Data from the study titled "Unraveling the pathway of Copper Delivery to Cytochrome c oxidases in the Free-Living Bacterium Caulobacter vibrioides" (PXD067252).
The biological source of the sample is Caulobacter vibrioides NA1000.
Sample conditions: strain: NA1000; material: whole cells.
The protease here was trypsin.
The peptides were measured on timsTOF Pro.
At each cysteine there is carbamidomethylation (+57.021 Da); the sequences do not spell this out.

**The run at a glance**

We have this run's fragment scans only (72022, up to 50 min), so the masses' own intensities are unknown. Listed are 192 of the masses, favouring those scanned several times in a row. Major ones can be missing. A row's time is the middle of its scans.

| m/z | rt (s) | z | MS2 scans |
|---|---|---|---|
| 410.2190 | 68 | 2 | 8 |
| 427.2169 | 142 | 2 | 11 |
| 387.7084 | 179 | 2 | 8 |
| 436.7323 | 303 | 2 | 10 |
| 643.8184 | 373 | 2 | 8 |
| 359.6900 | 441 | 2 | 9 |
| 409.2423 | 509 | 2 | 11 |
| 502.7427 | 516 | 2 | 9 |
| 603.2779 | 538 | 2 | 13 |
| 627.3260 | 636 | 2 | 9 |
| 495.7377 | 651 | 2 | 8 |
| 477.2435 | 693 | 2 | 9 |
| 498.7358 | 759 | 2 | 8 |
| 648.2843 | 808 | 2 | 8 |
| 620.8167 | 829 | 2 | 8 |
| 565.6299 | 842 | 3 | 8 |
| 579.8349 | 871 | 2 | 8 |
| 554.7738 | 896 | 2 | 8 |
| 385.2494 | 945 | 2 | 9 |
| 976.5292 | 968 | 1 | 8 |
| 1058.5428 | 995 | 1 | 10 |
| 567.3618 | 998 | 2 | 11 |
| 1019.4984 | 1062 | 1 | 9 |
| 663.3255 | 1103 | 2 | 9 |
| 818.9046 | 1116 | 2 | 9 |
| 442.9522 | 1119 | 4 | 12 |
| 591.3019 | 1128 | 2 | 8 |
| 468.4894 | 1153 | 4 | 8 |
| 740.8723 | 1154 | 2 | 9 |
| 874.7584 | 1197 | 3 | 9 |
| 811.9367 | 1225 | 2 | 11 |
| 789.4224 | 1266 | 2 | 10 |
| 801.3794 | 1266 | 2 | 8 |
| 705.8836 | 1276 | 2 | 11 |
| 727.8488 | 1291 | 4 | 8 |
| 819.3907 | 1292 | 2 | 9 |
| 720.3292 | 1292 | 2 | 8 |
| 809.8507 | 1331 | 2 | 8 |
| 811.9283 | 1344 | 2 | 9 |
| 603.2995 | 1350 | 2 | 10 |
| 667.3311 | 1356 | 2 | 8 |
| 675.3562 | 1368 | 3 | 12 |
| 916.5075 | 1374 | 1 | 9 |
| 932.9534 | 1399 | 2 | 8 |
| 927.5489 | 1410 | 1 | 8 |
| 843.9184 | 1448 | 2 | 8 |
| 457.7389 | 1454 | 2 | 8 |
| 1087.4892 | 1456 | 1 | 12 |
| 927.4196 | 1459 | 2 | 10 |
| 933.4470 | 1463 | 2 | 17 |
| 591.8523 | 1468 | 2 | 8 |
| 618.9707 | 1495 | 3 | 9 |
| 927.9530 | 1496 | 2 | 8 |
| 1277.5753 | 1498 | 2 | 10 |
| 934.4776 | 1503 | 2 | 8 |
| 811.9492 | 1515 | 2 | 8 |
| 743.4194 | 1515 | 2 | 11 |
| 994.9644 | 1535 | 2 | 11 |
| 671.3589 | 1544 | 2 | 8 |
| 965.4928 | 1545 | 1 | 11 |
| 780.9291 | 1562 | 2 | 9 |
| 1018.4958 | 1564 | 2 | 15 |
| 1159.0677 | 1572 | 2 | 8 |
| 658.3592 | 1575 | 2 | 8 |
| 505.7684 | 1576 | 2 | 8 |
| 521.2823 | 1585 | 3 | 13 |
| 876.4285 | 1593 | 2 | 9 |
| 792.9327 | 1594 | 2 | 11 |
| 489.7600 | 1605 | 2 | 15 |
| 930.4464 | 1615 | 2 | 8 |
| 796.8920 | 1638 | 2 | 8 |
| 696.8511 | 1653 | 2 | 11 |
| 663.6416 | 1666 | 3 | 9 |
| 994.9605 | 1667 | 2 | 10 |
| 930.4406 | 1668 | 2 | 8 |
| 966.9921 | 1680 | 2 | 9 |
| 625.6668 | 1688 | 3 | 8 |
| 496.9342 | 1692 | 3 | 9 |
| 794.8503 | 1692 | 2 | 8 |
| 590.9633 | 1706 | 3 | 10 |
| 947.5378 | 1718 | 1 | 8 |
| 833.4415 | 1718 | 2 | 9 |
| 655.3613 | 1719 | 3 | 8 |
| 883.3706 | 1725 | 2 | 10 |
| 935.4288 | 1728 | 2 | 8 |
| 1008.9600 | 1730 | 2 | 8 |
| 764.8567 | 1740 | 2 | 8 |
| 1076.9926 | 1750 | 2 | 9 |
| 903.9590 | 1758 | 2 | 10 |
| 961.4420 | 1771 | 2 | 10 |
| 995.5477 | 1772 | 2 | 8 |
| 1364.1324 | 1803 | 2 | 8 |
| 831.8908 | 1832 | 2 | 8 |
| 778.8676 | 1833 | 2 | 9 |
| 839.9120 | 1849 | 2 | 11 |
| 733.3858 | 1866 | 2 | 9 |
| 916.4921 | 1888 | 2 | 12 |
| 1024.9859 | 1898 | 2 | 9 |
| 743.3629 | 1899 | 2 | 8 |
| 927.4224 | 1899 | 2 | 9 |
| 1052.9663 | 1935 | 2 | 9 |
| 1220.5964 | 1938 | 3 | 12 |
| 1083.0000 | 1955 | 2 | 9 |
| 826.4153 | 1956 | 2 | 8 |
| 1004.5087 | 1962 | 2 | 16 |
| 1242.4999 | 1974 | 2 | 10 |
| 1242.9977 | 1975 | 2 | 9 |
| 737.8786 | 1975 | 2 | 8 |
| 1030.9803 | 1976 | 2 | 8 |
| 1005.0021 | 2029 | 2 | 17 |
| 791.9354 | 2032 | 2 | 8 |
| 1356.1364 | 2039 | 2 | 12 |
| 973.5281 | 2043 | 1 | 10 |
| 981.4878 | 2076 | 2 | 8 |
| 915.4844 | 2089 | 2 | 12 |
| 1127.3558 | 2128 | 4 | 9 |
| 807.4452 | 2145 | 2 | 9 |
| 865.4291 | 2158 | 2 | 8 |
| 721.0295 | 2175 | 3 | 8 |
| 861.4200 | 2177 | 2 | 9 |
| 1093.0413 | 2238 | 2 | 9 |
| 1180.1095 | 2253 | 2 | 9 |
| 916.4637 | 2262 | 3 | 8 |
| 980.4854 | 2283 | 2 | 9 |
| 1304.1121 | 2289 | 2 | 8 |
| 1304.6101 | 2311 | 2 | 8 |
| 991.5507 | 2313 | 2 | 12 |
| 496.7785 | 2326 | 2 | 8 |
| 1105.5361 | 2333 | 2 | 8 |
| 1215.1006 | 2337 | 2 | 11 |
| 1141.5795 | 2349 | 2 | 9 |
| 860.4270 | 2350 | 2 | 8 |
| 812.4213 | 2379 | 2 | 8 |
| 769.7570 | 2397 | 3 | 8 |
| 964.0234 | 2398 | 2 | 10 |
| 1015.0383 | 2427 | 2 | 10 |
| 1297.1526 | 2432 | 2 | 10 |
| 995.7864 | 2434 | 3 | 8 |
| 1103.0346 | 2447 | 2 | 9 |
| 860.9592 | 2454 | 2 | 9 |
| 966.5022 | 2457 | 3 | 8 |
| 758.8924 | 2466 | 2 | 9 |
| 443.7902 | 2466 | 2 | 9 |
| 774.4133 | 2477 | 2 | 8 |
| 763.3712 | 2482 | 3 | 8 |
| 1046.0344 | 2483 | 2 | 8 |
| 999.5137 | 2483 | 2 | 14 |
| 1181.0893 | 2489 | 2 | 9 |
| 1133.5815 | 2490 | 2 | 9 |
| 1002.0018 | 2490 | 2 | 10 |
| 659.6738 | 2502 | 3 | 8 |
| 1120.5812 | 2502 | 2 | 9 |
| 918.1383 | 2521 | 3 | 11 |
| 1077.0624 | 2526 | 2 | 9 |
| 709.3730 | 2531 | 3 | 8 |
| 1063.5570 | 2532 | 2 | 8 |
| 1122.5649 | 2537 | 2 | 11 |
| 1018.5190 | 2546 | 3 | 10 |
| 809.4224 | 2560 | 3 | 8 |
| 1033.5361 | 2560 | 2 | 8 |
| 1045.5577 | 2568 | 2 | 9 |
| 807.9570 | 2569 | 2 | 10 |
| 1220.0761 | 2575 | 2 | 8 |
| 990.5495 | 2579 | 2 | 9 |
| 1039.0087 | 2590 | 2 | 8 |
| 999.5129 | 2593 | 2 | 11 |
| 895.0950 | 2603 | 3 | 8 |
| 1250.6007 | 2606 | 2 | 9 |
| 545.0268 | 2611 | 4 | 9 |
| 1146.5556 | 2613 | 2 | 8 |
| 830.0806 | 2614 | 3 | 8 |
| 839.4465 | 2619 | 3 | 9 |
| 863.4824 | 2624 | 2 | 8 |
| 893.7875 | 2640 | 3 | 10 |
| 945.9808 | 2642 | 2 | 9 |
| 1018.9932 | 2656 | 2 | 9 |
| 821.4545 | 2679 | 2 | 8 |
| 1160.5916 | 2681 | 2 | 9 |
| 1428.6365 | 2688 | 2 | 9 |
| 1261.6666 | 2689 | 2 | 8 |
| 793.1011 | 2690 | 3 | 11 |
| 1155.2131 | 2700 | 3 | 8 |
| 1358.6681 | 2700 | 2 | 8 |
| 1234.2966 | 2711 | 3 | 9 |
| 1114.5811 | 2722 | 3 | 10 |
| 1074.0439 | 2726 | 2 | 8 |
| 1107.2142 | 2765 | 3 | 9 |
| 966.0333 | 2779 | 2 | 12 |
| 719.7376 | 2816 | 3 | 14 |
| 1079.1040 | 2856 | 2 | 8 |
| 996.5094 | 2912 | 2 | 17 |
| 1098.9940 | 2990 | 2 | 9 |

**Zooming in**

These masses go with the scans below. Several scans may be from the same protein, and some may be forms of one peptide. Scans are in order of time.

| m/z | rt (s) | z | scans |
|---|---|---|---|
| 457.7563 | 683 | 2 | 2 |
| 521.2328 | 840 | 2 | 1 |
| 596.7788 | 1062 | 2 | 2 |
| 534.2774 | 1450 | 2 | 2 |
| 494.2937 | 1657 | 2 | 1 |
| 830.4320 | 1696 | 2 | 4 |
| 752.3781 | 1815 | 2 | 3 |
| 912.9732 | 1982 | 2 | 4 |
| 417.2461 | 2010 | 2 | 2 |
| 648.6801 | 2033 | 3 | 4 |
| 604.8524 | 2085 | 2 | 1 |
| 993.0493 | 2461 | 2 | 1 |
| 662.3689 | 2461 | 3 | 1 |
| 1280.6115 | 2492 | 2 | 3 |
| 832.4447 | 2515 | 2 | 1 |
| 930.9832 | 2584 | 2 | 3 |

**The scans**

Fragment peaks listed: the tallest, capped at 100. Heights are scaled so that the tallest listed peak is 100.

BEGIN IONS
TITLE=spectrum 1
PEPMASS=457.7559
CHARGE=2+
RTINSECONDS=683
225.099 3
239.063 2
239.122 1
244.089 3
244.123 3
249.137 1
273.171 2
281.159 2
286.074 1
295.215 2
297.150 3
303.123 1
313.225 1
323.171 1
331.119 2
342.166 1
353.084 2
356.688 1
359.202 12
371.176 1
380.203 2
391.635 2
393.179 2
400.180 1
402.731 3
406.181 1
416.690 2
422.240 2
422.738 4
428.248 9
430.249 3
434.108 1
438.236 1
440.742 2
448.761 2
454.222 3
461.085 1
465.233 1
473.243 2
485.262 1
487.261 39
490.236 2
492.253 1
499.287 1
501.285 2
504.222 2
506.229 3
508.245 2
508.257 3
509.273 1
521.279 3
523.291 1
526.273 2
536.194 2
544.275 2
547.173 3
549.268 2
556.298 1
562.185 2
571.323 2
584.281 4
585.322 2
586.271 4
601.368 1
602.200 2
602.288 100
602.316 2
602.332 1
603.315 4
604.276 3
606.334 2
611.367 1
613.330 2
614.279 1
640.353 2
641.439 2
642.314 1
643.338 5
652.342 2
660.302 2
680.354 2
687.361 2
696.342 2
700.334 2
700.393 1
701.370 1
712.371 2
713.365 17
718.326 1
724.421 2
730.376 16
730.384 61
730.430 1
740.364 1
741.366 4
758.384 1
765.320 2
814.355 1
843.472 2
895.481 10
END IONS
Possible identities:
  ALKDGASPR (confidence 99%)
Protein: Transcriptional regulator, antitoxin protein higA (higA, A0A0H3CCG3)
Peak assignments:
359.202  y3
430.249  y4
487.261  y5
602.288  y6
730.384  y7
843.472  y8
422.240  y8^2+
313.225  b3
428.248  b4
643.338  b7
584.281  y6-H2O
712.371  y7-H2O
713.365  y7-NH3
356.688  y7-H2O^2+
295.215  b3-H2O

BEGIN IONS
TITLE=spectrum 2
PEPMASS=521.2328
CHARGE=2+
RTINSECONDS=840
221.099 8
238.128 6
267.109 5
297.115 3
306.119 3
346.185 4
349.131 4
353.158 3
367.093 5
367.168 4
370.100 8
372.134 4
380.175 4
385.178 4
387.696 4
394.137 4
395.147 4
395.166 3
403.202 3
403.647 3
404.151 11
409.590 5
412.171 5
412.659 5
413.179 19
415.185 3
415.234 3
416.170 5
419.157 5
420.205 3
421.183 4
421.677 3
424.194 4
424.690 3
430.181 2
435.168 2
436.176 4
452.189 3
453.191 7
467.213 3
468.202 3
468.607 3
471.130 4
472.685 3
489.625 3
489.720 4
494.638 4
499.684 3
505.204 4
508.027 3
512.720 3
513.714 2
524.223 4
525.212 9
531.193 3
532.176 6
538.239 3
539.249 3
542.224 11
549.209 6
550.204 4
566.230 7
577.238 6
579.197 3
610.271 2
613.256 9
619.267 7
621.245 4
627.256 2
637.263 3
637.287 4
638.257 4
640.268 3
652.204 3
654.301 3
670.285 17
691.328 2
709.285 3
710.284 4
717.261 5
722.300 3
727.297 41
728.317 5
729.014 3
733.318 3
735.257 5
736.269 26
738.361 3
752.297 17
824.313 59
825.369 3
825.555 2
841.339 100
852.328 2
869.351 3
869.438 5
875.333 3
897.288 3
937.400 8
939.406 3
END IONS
Possible identities:
  SLNGGAEHADA (confidence 99%)
Protein: Transcriptional regulator of stalk biogenesis staR (staR, A0A0H3C9J9)
Peak assignments:
413.179  y4
542.224  y5
613.256  y6
670.285  y7
727.297  y8
841.339  y9
421.183  y9^2+
395.166  y4-H2O
709.285  y8-H2O
824.313  y9-NH3
412.171  y9-H2O^2+
412.659  y9-NH3^2+
937.400  y10-NH3
468.202  b10-NH3^2+
512.720  prec-NH3^2+
267.109  internal EH

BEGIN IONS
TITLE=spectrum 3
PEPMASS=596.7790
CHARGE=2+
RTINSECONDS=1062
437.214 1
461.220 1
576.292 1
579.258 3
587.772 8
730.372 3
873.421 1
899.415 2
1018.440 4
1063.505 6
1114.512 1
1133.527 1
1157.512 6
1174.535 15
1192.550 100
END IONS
Possible identities:
  EFGEHRFDR (confidence 99%)
Protein: Transcription antitermination protein NusB (nusB, B8H535)
Peak assignments:
437.214  y3
730.372  y5
1063.505  y8
1018.440  b8
576.292  y4-NH3
899.415  y7-NH3
587.772  prec-H2O^2+
1192.550  prec

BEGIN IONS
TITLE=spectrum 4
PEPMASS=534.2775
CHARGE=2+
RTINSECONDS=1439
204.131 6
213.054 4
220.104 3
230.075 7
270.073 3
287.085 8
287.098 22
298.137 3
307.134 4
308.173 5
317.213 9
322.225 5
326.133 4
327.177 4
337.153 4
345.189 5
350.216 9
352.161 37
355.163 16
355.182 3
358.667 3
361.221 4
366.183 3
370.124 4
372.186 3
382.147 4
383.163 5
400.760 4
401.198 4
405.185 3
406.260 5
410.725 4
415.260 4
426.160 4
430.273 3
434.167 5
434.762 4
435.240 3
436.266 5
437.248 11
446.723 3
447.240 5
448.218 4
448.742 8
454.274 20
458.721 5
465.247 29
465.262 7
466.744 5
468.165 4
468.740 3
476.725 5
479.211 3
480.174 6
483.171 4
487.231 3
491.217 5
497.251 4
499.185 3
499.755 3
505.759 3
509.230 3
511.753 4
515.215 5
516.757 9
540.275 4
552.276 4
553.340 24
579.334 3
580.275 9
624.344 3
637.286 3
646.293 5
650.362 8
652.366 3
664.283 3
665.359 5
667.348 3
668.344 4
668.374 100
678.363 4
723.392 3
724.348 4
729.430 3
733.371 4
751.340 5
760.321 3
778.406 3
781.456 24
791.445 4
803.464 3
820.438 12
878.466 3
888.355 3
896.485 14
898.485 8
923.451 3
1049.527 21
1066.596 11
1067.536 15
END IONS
Possible identities:
  GNDIDVHLGK (confidence 99%)
Protein: Transcriptional regulator of stalk biogenesis staR (staR, A0A0H3C9J9)
Peak assignments:
204.131  y2
317.213  y3
454.274  y4
553.340  y5
668.374  y6
781.456  y7
896.485  y8
448.742  y8^2+
505.759  y9^2+
287.098  b3
515.215  b5
751.340  b7
436.266  y4-H2O
437.248  y4-NH3
650.362  y6-H2O
878.466  y8-H2O
497.251  y9-NH3^2+
270.073  b3-NH3
383.163  b4-NH3
1067.536  prec
308.173  internal HLG
350.216  internal VHL
352.161  internal DVH

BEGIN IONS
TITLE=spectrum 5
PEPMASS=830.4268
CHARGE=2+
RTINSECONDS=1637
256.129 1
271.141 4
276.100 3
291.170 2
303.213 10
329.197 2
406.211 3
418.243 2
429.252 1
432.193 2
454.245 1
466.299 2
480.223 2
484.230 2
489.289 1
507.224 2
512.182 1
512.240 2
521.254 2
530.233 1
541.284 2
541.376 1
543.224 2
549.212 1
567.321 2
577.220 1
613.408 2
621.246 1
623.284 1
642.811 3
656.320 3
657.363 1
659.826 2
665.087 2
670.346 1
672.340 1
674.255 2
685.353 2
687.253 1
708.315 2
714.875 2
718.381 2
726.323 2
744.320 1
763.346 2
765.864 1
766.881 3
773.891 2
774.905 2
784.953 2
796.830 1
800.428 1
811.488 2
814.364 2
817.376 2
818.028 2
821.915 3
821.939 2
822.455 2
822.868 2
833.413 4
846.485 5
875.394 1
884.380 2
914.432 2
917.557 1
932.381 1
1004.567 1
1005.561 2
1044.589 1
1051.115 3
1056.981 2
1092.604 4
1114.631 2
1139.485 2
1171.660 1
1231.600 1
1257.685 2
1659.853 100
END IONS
Possible identities:
  KYNYSSAPFLADKR (confidence 90%)
Protein: ABC transporter substrate-binding protein (CCNA_02716, A0A0H3CCW7)
Peak assignments:
303.213  y2
418.243  y3
846.485  y7
1004.567  y9
406.211  b3
814.364  b7
726.323  b6-NH3
821.915  prec-NH3^2+
1659.853  prec

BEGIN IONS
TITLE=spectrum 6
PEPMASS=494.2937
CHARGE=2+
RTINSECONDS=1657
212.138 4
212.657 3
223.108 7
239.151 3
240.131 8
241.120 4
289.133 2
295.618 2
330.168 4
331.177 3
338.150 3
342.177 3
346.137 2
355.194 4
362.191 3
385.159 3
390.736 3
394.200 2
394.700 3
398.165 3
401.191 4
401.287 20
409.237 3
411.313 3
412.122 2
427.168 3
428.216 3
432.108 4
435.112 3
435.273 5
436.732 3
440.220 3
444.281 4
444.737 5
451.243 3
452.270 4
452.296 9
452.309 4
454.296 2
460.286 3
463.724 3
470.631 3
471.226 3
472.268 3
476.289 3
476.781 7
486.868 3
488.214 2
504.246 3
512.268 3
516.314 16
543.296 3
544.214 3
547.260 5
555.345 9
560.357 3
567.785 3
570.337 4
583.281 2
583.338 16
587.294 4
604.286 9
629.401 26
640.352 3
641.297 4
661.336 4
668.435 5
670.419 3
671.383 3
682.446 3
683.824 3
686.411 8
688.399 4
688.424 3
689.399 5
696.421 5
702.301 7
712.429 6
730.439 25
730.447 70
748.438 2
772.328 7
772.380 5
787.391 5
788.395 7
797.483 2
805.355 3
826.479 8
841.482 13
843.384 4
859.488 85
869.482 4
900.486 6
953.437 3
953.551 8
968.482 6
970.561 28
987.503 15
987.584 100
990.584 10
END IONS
Possible identities:
  KETLDLIR (confidence 99%)
Protein: Transcriptional regulator of stalk biogenesis staR (staR, A0A0H3C9J9)
Peak assignments:
401.287  y3
516.314  y4
629.401  y5
730.447  y6
859.488  y7
712.429  y6-H2O
841.482  y7-H2O
240.131  b2-H2O
241.120  b2-NH3
987.584  prec
330.168  internal TLD

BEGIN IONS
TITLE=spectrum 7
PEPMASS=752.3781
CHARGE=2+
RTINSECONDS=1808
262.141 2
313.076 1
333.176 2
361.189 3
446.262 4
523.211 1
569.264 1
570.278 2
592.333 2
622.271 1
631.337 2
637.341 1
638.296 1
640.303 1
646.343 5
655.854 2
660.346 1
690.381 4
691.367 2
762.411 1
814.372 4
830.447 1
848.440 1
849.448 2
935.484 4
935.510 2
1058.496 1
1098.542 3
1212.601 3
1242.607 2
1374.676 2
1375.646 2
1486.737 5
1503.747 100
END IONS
Compared with scan 5, this peptide measures about 156.10 Da lighter. The peaks in common include that scan's b7. Shifted by that mass: scan 5's y3 to 262.141 (y2 here), y7 to 690.381 (y6 here).
Possible identities:
  KYNYSSAPFLADK (confidence 99%)
Protein: ABC transporter substrate-binding protein (CCNA_02716, A0A0H3CCW7)
Peak assignments:
262.141  y2
333.176  y3
446.262  y4
690.381  y6
848.440  y8
935.484  y9
1098.542  y10
1212.601  y11
1375.646  y12
569.264  b4
814.372  b7
1058.496  b9
1242.607  b11
830.447  y8-H2O
638.296  b5-H2O
1503.747  prec

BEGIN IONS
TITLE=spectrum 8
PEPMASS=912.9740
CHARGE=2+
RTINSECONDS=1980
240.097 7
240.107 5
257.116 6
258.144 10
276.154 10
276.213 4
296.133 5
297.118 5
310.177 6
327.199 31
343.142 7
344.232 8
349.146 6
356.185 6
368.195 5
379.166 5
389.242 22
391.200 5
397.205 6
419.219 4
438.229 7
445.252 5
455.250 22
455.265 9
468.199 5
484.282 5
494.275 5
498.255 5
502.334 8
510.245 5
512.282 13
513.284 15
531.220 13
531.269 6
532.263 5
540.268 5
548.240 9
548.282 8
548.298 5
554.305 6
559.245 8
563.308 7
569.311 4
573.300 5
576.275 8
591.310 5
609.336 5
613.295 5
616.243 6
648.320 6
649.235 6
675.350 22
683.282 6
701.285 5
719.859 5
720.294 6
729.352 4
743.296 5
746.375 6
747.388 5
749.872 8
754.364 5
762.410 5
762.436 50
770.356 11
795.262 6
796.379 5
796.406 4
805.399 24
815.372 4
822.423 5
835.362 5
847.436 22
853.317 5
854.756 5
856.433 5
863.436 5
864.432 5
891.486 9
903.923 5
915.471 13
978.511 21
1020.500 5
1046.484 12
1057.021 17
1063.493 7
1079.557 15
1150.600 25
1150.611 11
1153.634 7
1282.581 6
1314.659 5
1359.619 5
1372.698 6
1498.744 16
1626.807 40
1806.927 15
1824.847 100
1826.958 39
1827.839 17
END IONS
Possible identities:
  VVQQGYATSEPYLIEK (confidence 99%)
Protein: ABC transporter substrate-binding protein (CCNA_02716, A0A0H3CCW7)
Peak assignments:
276.154  y2
389.242  y3
762.436  y6
891.486  y7
978.511  y8
1079.557  y9
1150.600  y10
1498.744  y13
749.872  y13^2+
1626.807  y14
863.436  y15^2+
327.199  b3
455.265  b4
512.282  b5
675.350  b6
746.375  b7
847.436  b8
1063.493  b10
258.144  y2-H2O
531.269  y9-H2O^2+
648.320  y11-H2O^2+
805.399  y14-NH3^2+
310.177  b3-NH3
438.229  b4-NH3
494.275  b5-H2O
729.352  b7-NH3
1046.484  b10-NH3

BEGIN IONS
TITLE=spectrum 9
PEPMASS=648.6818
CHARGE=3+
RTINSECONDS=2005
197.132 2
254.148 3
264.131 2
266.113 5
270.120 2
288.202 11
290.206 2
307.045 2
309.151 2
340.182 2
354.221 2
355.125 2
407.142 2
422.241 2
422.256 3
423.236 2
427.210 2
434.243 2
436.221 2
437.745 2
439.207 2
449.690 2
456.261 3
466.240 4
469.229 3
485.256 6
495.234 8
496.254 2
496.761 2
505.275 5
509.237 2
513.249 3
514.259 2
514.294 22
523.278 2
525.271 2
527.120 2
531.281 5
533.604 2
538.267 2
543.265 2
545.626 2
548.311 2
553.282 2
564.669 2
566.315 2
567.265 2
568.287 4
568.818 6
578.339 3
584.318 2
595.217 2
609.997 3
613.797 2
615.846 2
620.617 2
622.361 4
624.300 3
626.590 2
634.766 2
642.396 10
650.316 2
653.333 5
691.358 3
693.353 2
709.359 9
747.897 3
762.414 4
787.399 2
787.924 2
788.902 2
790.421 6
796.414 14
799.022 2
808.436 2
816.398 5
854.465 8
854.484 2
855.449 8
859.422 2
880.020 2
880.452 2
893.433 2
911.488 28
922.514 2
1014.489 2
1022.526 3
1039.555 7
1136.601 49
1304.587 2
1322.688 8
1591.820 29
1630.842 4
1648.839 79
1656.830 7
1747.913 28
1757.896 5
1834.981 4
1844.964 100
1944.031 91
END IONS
Possible identities:
  VPVGPATWPQGPDKPEIR (confidence 99%)
Protein: Lysophospholipid acyltransferase (CCNA_00306, A0A0H3C491)
Peak assignments:
288.202  y2
514.294  y4
642.396  y5
854.465  y7
911.488  y8
1039.555  y9
1136.601  y10
1322.688  y11
747.897  y13^2+
1591.820  y14
796.414  y14^2+
1648.839  y15
1747.913  y16
1844.964  y17
197.132  b2
622.361  b7
808.436  b8
1656.830  b16
1022.526  y9-NH3
653.333  y11-NH3^2+
787.399  y14-H2O^2+
1630.842  y15-H2O
816.398  y15-NH3^2+
790.421  b8-H2O
1944.031  prec
254.148  internal PVG
422.241  internal PVGPA
513.249  internal TWPQ

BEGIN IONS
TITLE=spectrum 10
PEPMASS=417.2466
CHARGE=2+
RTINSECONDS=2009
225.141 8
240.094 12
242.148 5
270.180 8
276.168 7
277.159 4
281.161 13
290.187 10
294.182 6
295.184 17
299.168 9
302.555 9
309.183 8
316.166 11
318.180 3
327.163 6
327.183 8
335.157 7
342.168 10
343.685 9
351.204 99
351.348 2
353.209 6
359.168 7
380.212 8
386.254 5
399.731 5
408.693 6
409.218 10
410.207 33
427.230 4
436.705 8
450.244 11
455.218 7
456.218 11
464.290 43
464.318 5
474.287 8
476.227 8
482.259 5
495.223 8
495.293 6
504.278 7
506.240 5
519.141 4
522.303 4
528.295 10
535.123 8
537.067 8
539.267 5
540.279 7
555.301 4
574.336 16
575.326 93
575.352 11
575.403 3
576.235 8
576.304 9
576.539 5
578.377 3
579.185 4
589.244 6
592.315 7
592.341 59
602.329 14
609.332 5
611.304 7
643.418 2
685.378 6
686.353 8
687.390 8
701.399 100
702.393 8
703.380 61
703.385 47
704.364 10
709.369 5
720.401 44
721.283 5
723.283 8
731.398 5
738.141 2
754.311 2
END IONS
Possible identities:
  LQQIGFK (confidence 99%)
Protein: Chemotaxis receiver domain protein cheYII (CCNA_00446, A0A0H3C4P3)
Peak assignments:
294.182  y2
351.204  y3
464.290  y4
592.341  y5
720.401  y6
242.148  b2
687.390  b6
277.159  y2-NH3
575.326  y5-NH3
703.380  y6-NH3
522.303  b5-H2O
318.180  internal IGF
427.230  internal QQIG

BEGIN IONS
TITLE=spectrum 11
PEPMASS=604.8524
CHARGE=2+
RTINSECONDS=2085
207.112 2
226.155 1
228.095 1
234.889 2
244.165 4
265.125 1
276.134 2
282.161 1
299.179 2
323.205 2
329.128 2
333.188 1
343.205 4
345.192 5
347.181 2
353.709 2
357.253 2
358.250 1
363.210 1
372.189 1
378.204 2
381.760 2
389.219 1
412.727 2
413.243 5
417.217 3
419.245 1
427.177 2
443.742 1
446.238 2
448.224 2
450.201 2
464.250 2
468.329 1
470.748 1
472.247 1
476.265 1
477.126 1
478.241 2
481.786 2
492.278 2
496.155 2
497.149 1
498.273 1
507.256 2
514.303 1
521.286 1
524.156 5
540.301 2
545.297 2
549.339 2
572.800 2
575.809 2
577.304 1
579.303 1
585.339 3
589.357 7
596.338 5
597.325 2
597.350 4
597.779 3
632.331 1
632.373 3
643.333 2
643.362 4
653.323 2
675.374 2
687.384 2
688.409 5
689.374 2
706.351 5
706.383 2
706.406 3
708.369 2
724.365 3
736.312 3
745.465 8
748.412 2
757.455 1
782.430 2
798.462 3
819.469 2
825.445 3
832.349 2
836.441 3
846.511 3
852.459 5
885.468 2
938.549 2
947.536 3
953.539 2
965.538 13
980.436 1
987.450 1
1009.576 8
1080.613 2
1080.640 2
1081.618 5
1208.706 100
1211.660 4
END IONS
Possible identities:
  KAYTLQFLPK (confidence 99%)
Protein: ABC transporter substrate-binding protein (CCNA_02716, A0A0H3CCW7)
Peak assignments:
244.165  y2
357.253  y3
632.373  y5
745.465  y6
846.511  y7
1009.576  y8
1080.613  y9
464.250  b4
852.459  b7
965.538  b8
226.155  y2-H2O
345.192  b3-H2O
446.238  b4-H2O
687.384  b6-H2O
947.536  b8-H2O
596.338  prec-NH3^2+
1208.706  prec

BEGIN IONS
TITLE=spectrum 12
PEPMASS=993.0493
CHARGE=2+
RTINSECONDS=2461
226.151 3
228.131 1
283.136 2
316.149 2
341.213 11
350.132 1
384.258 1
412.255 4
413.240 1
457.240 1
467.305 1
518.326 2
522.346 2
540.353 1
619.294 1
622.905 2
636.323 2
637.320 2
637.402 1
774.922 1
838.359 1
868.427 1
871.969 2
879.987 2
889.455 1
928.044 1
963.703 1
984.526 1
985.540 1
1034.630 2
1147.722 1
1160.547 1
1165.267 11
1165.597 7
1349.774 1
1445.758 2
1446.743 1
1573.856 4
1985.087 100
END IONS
Possible identities:
  NLLAKPANLVISDFNMPK (confidence 90%)
Protein: Chemotaxis receiver domain protein cheYII (CCNA_00446, A0A0H3C4P3)
Peak assignments:
636.323  y5
1445.758  y13
1573.856  y14
228.131  b2
341.213  b3
412.255  b4
540.353  b5
637.402  b6
1034.630  b10
1147.722  b11
1349.774  b13
619.294  y5-NH3
522.346  b5-H2O
384.258  a4
984.526  prec-NH3^2+
1985.087  prec

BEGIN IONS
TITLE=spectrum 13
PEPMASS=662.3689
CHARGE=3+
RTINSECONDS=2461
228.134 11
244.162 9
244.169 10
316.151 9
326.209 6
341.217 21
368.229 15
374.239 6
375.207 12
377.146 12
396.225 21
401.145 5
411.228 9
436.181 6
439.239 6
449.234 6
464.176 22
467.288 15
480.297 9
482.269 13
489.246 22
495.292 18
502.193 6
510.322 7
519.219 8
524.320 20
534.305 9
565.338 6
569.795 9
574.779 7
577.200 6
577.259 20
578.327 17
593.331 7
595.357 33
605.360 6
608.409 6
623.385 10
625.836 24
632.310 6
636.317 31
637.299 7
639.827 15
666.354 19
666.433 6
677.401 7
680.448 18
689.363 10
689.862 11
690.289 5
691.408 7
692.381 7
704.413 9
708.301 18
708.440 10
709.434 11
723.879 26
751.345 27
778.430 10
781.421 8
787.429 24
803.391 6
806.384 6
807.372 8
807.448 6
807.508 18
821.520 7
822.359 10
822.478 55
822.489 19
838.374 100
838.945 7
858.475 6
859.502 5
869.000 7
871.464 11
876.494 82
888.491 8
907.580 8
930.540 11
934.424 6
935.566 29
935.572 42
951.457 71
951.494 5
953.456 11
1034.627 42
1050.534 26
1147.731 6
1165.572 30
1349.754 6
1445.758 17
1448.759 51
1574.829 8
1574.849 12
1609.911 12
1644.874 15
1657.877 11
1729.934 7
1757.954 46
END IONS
The same neutral mass as scan 12, in a different charge state and at about the same time. Shared peaks include scan 12's b2, b3, b10, b11, b13, y5 and y13.
Possible identities:
  NLLAKPANLVISDFNMPK (confidence 99%)
Protein: Chemotaxis receiver domain protein cheYII (CCNA_00446, A0A0H3C4P3)
Peak assignments:
244.169  y2
375.207  y3
489.246  y4
636.317  y5
751.345  y6
838.374  y7
951.457  y8
1050.534  y9
1445.758  y13
787.429  y14^2+
1644.874  y15
1757.954  y16
228.134  b2
341.217  b3
708.440  b7
822.478  b8
935.566  b9
1034.627  b10
1147.731  b11
1349.754  b13
871.464  b16^2+
934.424  y8-NH3
778.430  y14-H2O^2+
691.408  b7-NH3
680.448  a7
316.151  internal ISD
368.229  internal AKPA
377.146  internal DFN
396.225  internal PANL
464.176  internal SDFN
495.292  internal PANLV
Looks chimeric with: KLTAYHEGGHAIVALNVPLADPVHK [z=4] - y6 666.354, y8 876.494, b11 1165.572, b14 1448.759

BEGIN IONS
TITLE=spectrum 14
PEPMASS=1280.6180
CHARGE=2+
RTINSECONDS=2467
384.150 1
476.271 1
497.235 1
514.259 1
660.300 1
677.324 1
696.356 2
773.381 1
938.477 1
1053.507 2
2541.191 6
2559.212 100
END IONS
Possible identities: none found
Several fragments fit a peptide of similar m/z: QSGQLYLGDNETSIDELGYDITK [z=2] - y4 476.271, b5 514.259, b6 677.324, y6 696.356, y8 938.477, y9 1053.507

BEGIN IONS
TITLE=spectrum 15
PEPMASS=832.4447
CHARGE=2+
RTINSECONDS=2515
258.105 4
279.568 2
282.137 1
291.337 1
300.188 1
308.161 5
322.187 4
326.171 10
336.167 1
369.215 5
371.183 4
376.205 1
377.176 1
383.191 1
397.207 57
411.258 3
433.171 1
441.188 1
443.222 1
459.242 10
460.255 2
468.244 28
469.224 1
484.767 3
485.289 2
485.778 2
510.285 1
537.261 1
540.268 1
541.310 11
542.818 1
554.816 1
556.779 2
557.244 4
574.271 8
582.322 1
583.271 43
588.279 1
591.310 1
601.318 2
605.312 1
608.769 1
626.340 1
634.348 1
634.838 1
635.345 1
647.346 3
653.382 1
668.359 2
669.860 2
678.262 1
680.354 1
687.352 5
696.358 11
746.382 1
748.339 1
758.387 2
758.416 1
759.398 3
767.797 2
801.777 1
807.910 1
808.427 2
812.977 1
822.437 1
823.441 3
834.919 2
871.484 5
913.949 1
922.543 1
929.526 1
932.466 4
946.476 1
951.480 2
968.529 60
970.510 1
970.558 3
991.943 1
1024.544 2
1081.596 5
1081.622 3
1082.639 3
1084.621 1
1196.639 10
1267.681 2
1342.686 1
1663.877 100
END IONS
Possible identities: not identified

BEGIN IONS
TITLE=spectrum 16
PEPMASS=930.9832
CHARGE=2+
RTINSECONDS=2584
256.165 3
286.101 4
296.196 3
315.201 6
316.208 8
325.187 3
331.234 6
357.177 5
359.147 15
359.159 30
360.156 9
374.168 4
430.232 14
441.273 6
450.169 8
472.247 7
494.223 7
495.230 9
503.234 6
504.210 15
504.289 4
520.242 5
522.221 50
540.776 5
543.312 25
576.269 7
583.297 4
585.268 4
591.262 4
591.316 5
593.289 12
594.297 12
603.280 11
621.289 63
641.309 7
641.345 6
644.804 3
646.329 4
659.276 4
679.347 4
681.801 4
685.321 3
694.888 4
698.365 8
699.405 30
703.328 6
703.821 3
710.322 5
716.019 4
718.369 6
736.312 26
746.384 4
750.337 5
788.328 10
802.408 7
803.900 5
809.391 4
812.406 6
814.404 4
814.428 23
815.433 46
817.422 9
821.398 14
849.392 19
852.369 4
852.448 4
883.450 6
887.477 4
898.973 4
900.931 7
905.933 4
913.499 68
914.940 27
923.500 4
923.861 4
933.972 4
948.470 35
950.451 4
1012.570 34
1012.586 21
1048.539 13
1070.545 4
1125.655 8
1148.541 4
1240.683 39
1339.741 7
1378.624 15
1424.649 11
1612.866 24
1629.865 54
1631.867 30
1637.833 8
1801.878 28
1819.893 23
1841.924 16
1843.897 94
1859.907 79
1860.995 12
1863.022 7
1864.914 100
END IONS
Possible identities: no peptide assigned

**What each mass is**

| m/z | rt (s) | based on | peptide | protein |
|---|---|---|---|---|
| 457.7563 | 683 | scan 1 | ALKDGASPR | higA |
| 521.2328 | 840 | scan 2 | SLNGGAEHADA | staR |
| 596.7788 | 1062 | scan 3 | EFGEHRFDR | nusB |
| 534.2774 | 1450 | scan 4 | GNDIDVHLGK | staR |
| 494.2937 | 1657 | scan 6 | KETLDLIR | staR |
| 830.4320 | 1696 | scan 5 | KYNYSSAPFLADKR | ABC transporter substrate-binding protein (A0A0H3CCW7) |
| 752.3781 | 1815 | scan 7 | KYNYSSAPFLADK | ABC transporter substrate-binding protein (A0A0H3CCW7) |
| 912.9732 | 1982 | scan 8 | VVQQGYATSEPYLIEK | ABC transporter substrate-binding protein (A0A0H3CCW7) |
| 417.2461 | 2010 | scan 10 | LQQIGFK | Chemotaxis receiver domain protein cheYII (A0A0H3C4P3) |
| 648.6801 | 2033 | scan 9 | VPVGPATWPQGPDKPEIR | Lysophospholipid acyltransferase (A0A0H3C491) |
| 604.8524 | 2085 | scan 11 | KAYTLQFLPK | ABC transporter substrate-binding protein (A0A0H3CCW7) |
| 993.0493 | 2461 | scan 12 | NLLAKPANLVISDFNMPK | Chemotaxis receiver domain protein cheYII (A0A0H3C4P3) |
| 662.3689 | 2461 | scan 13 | NLLAKPANLVISDFNMPK | Chemotaxis receiver domain protein cheYII (A0A0H3C4P3) |
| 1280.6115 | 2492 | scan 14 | unknown | - |
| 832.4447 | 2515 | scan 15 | unknown | - |
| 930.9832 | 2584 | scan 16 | unknown | - |

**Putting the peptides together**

- Scans 2, 4 and 6: 3 peptides of Transcriptional regulator of stalk biogenesis staR (staR, A0A0H3C9J9). These scans cover residues 5-14, 95-102 and 121-131 of its 131 residues.
- Scans 5, 7, 8 and 11: 4 peptides of ABC transporter substrate-binding protein (CCNA_02716, A0A0H3CCW7). These scans cover residues 168-197 and 323-332 of its 334 residues.
- Scans 10, 12 and 13: 2 peptides of Chemotaxis receiver domain protein cheYII (CCNA_00446, A0A0H3C4P3). These scans cover residues 26-32 and 46-63 of its 129 residues.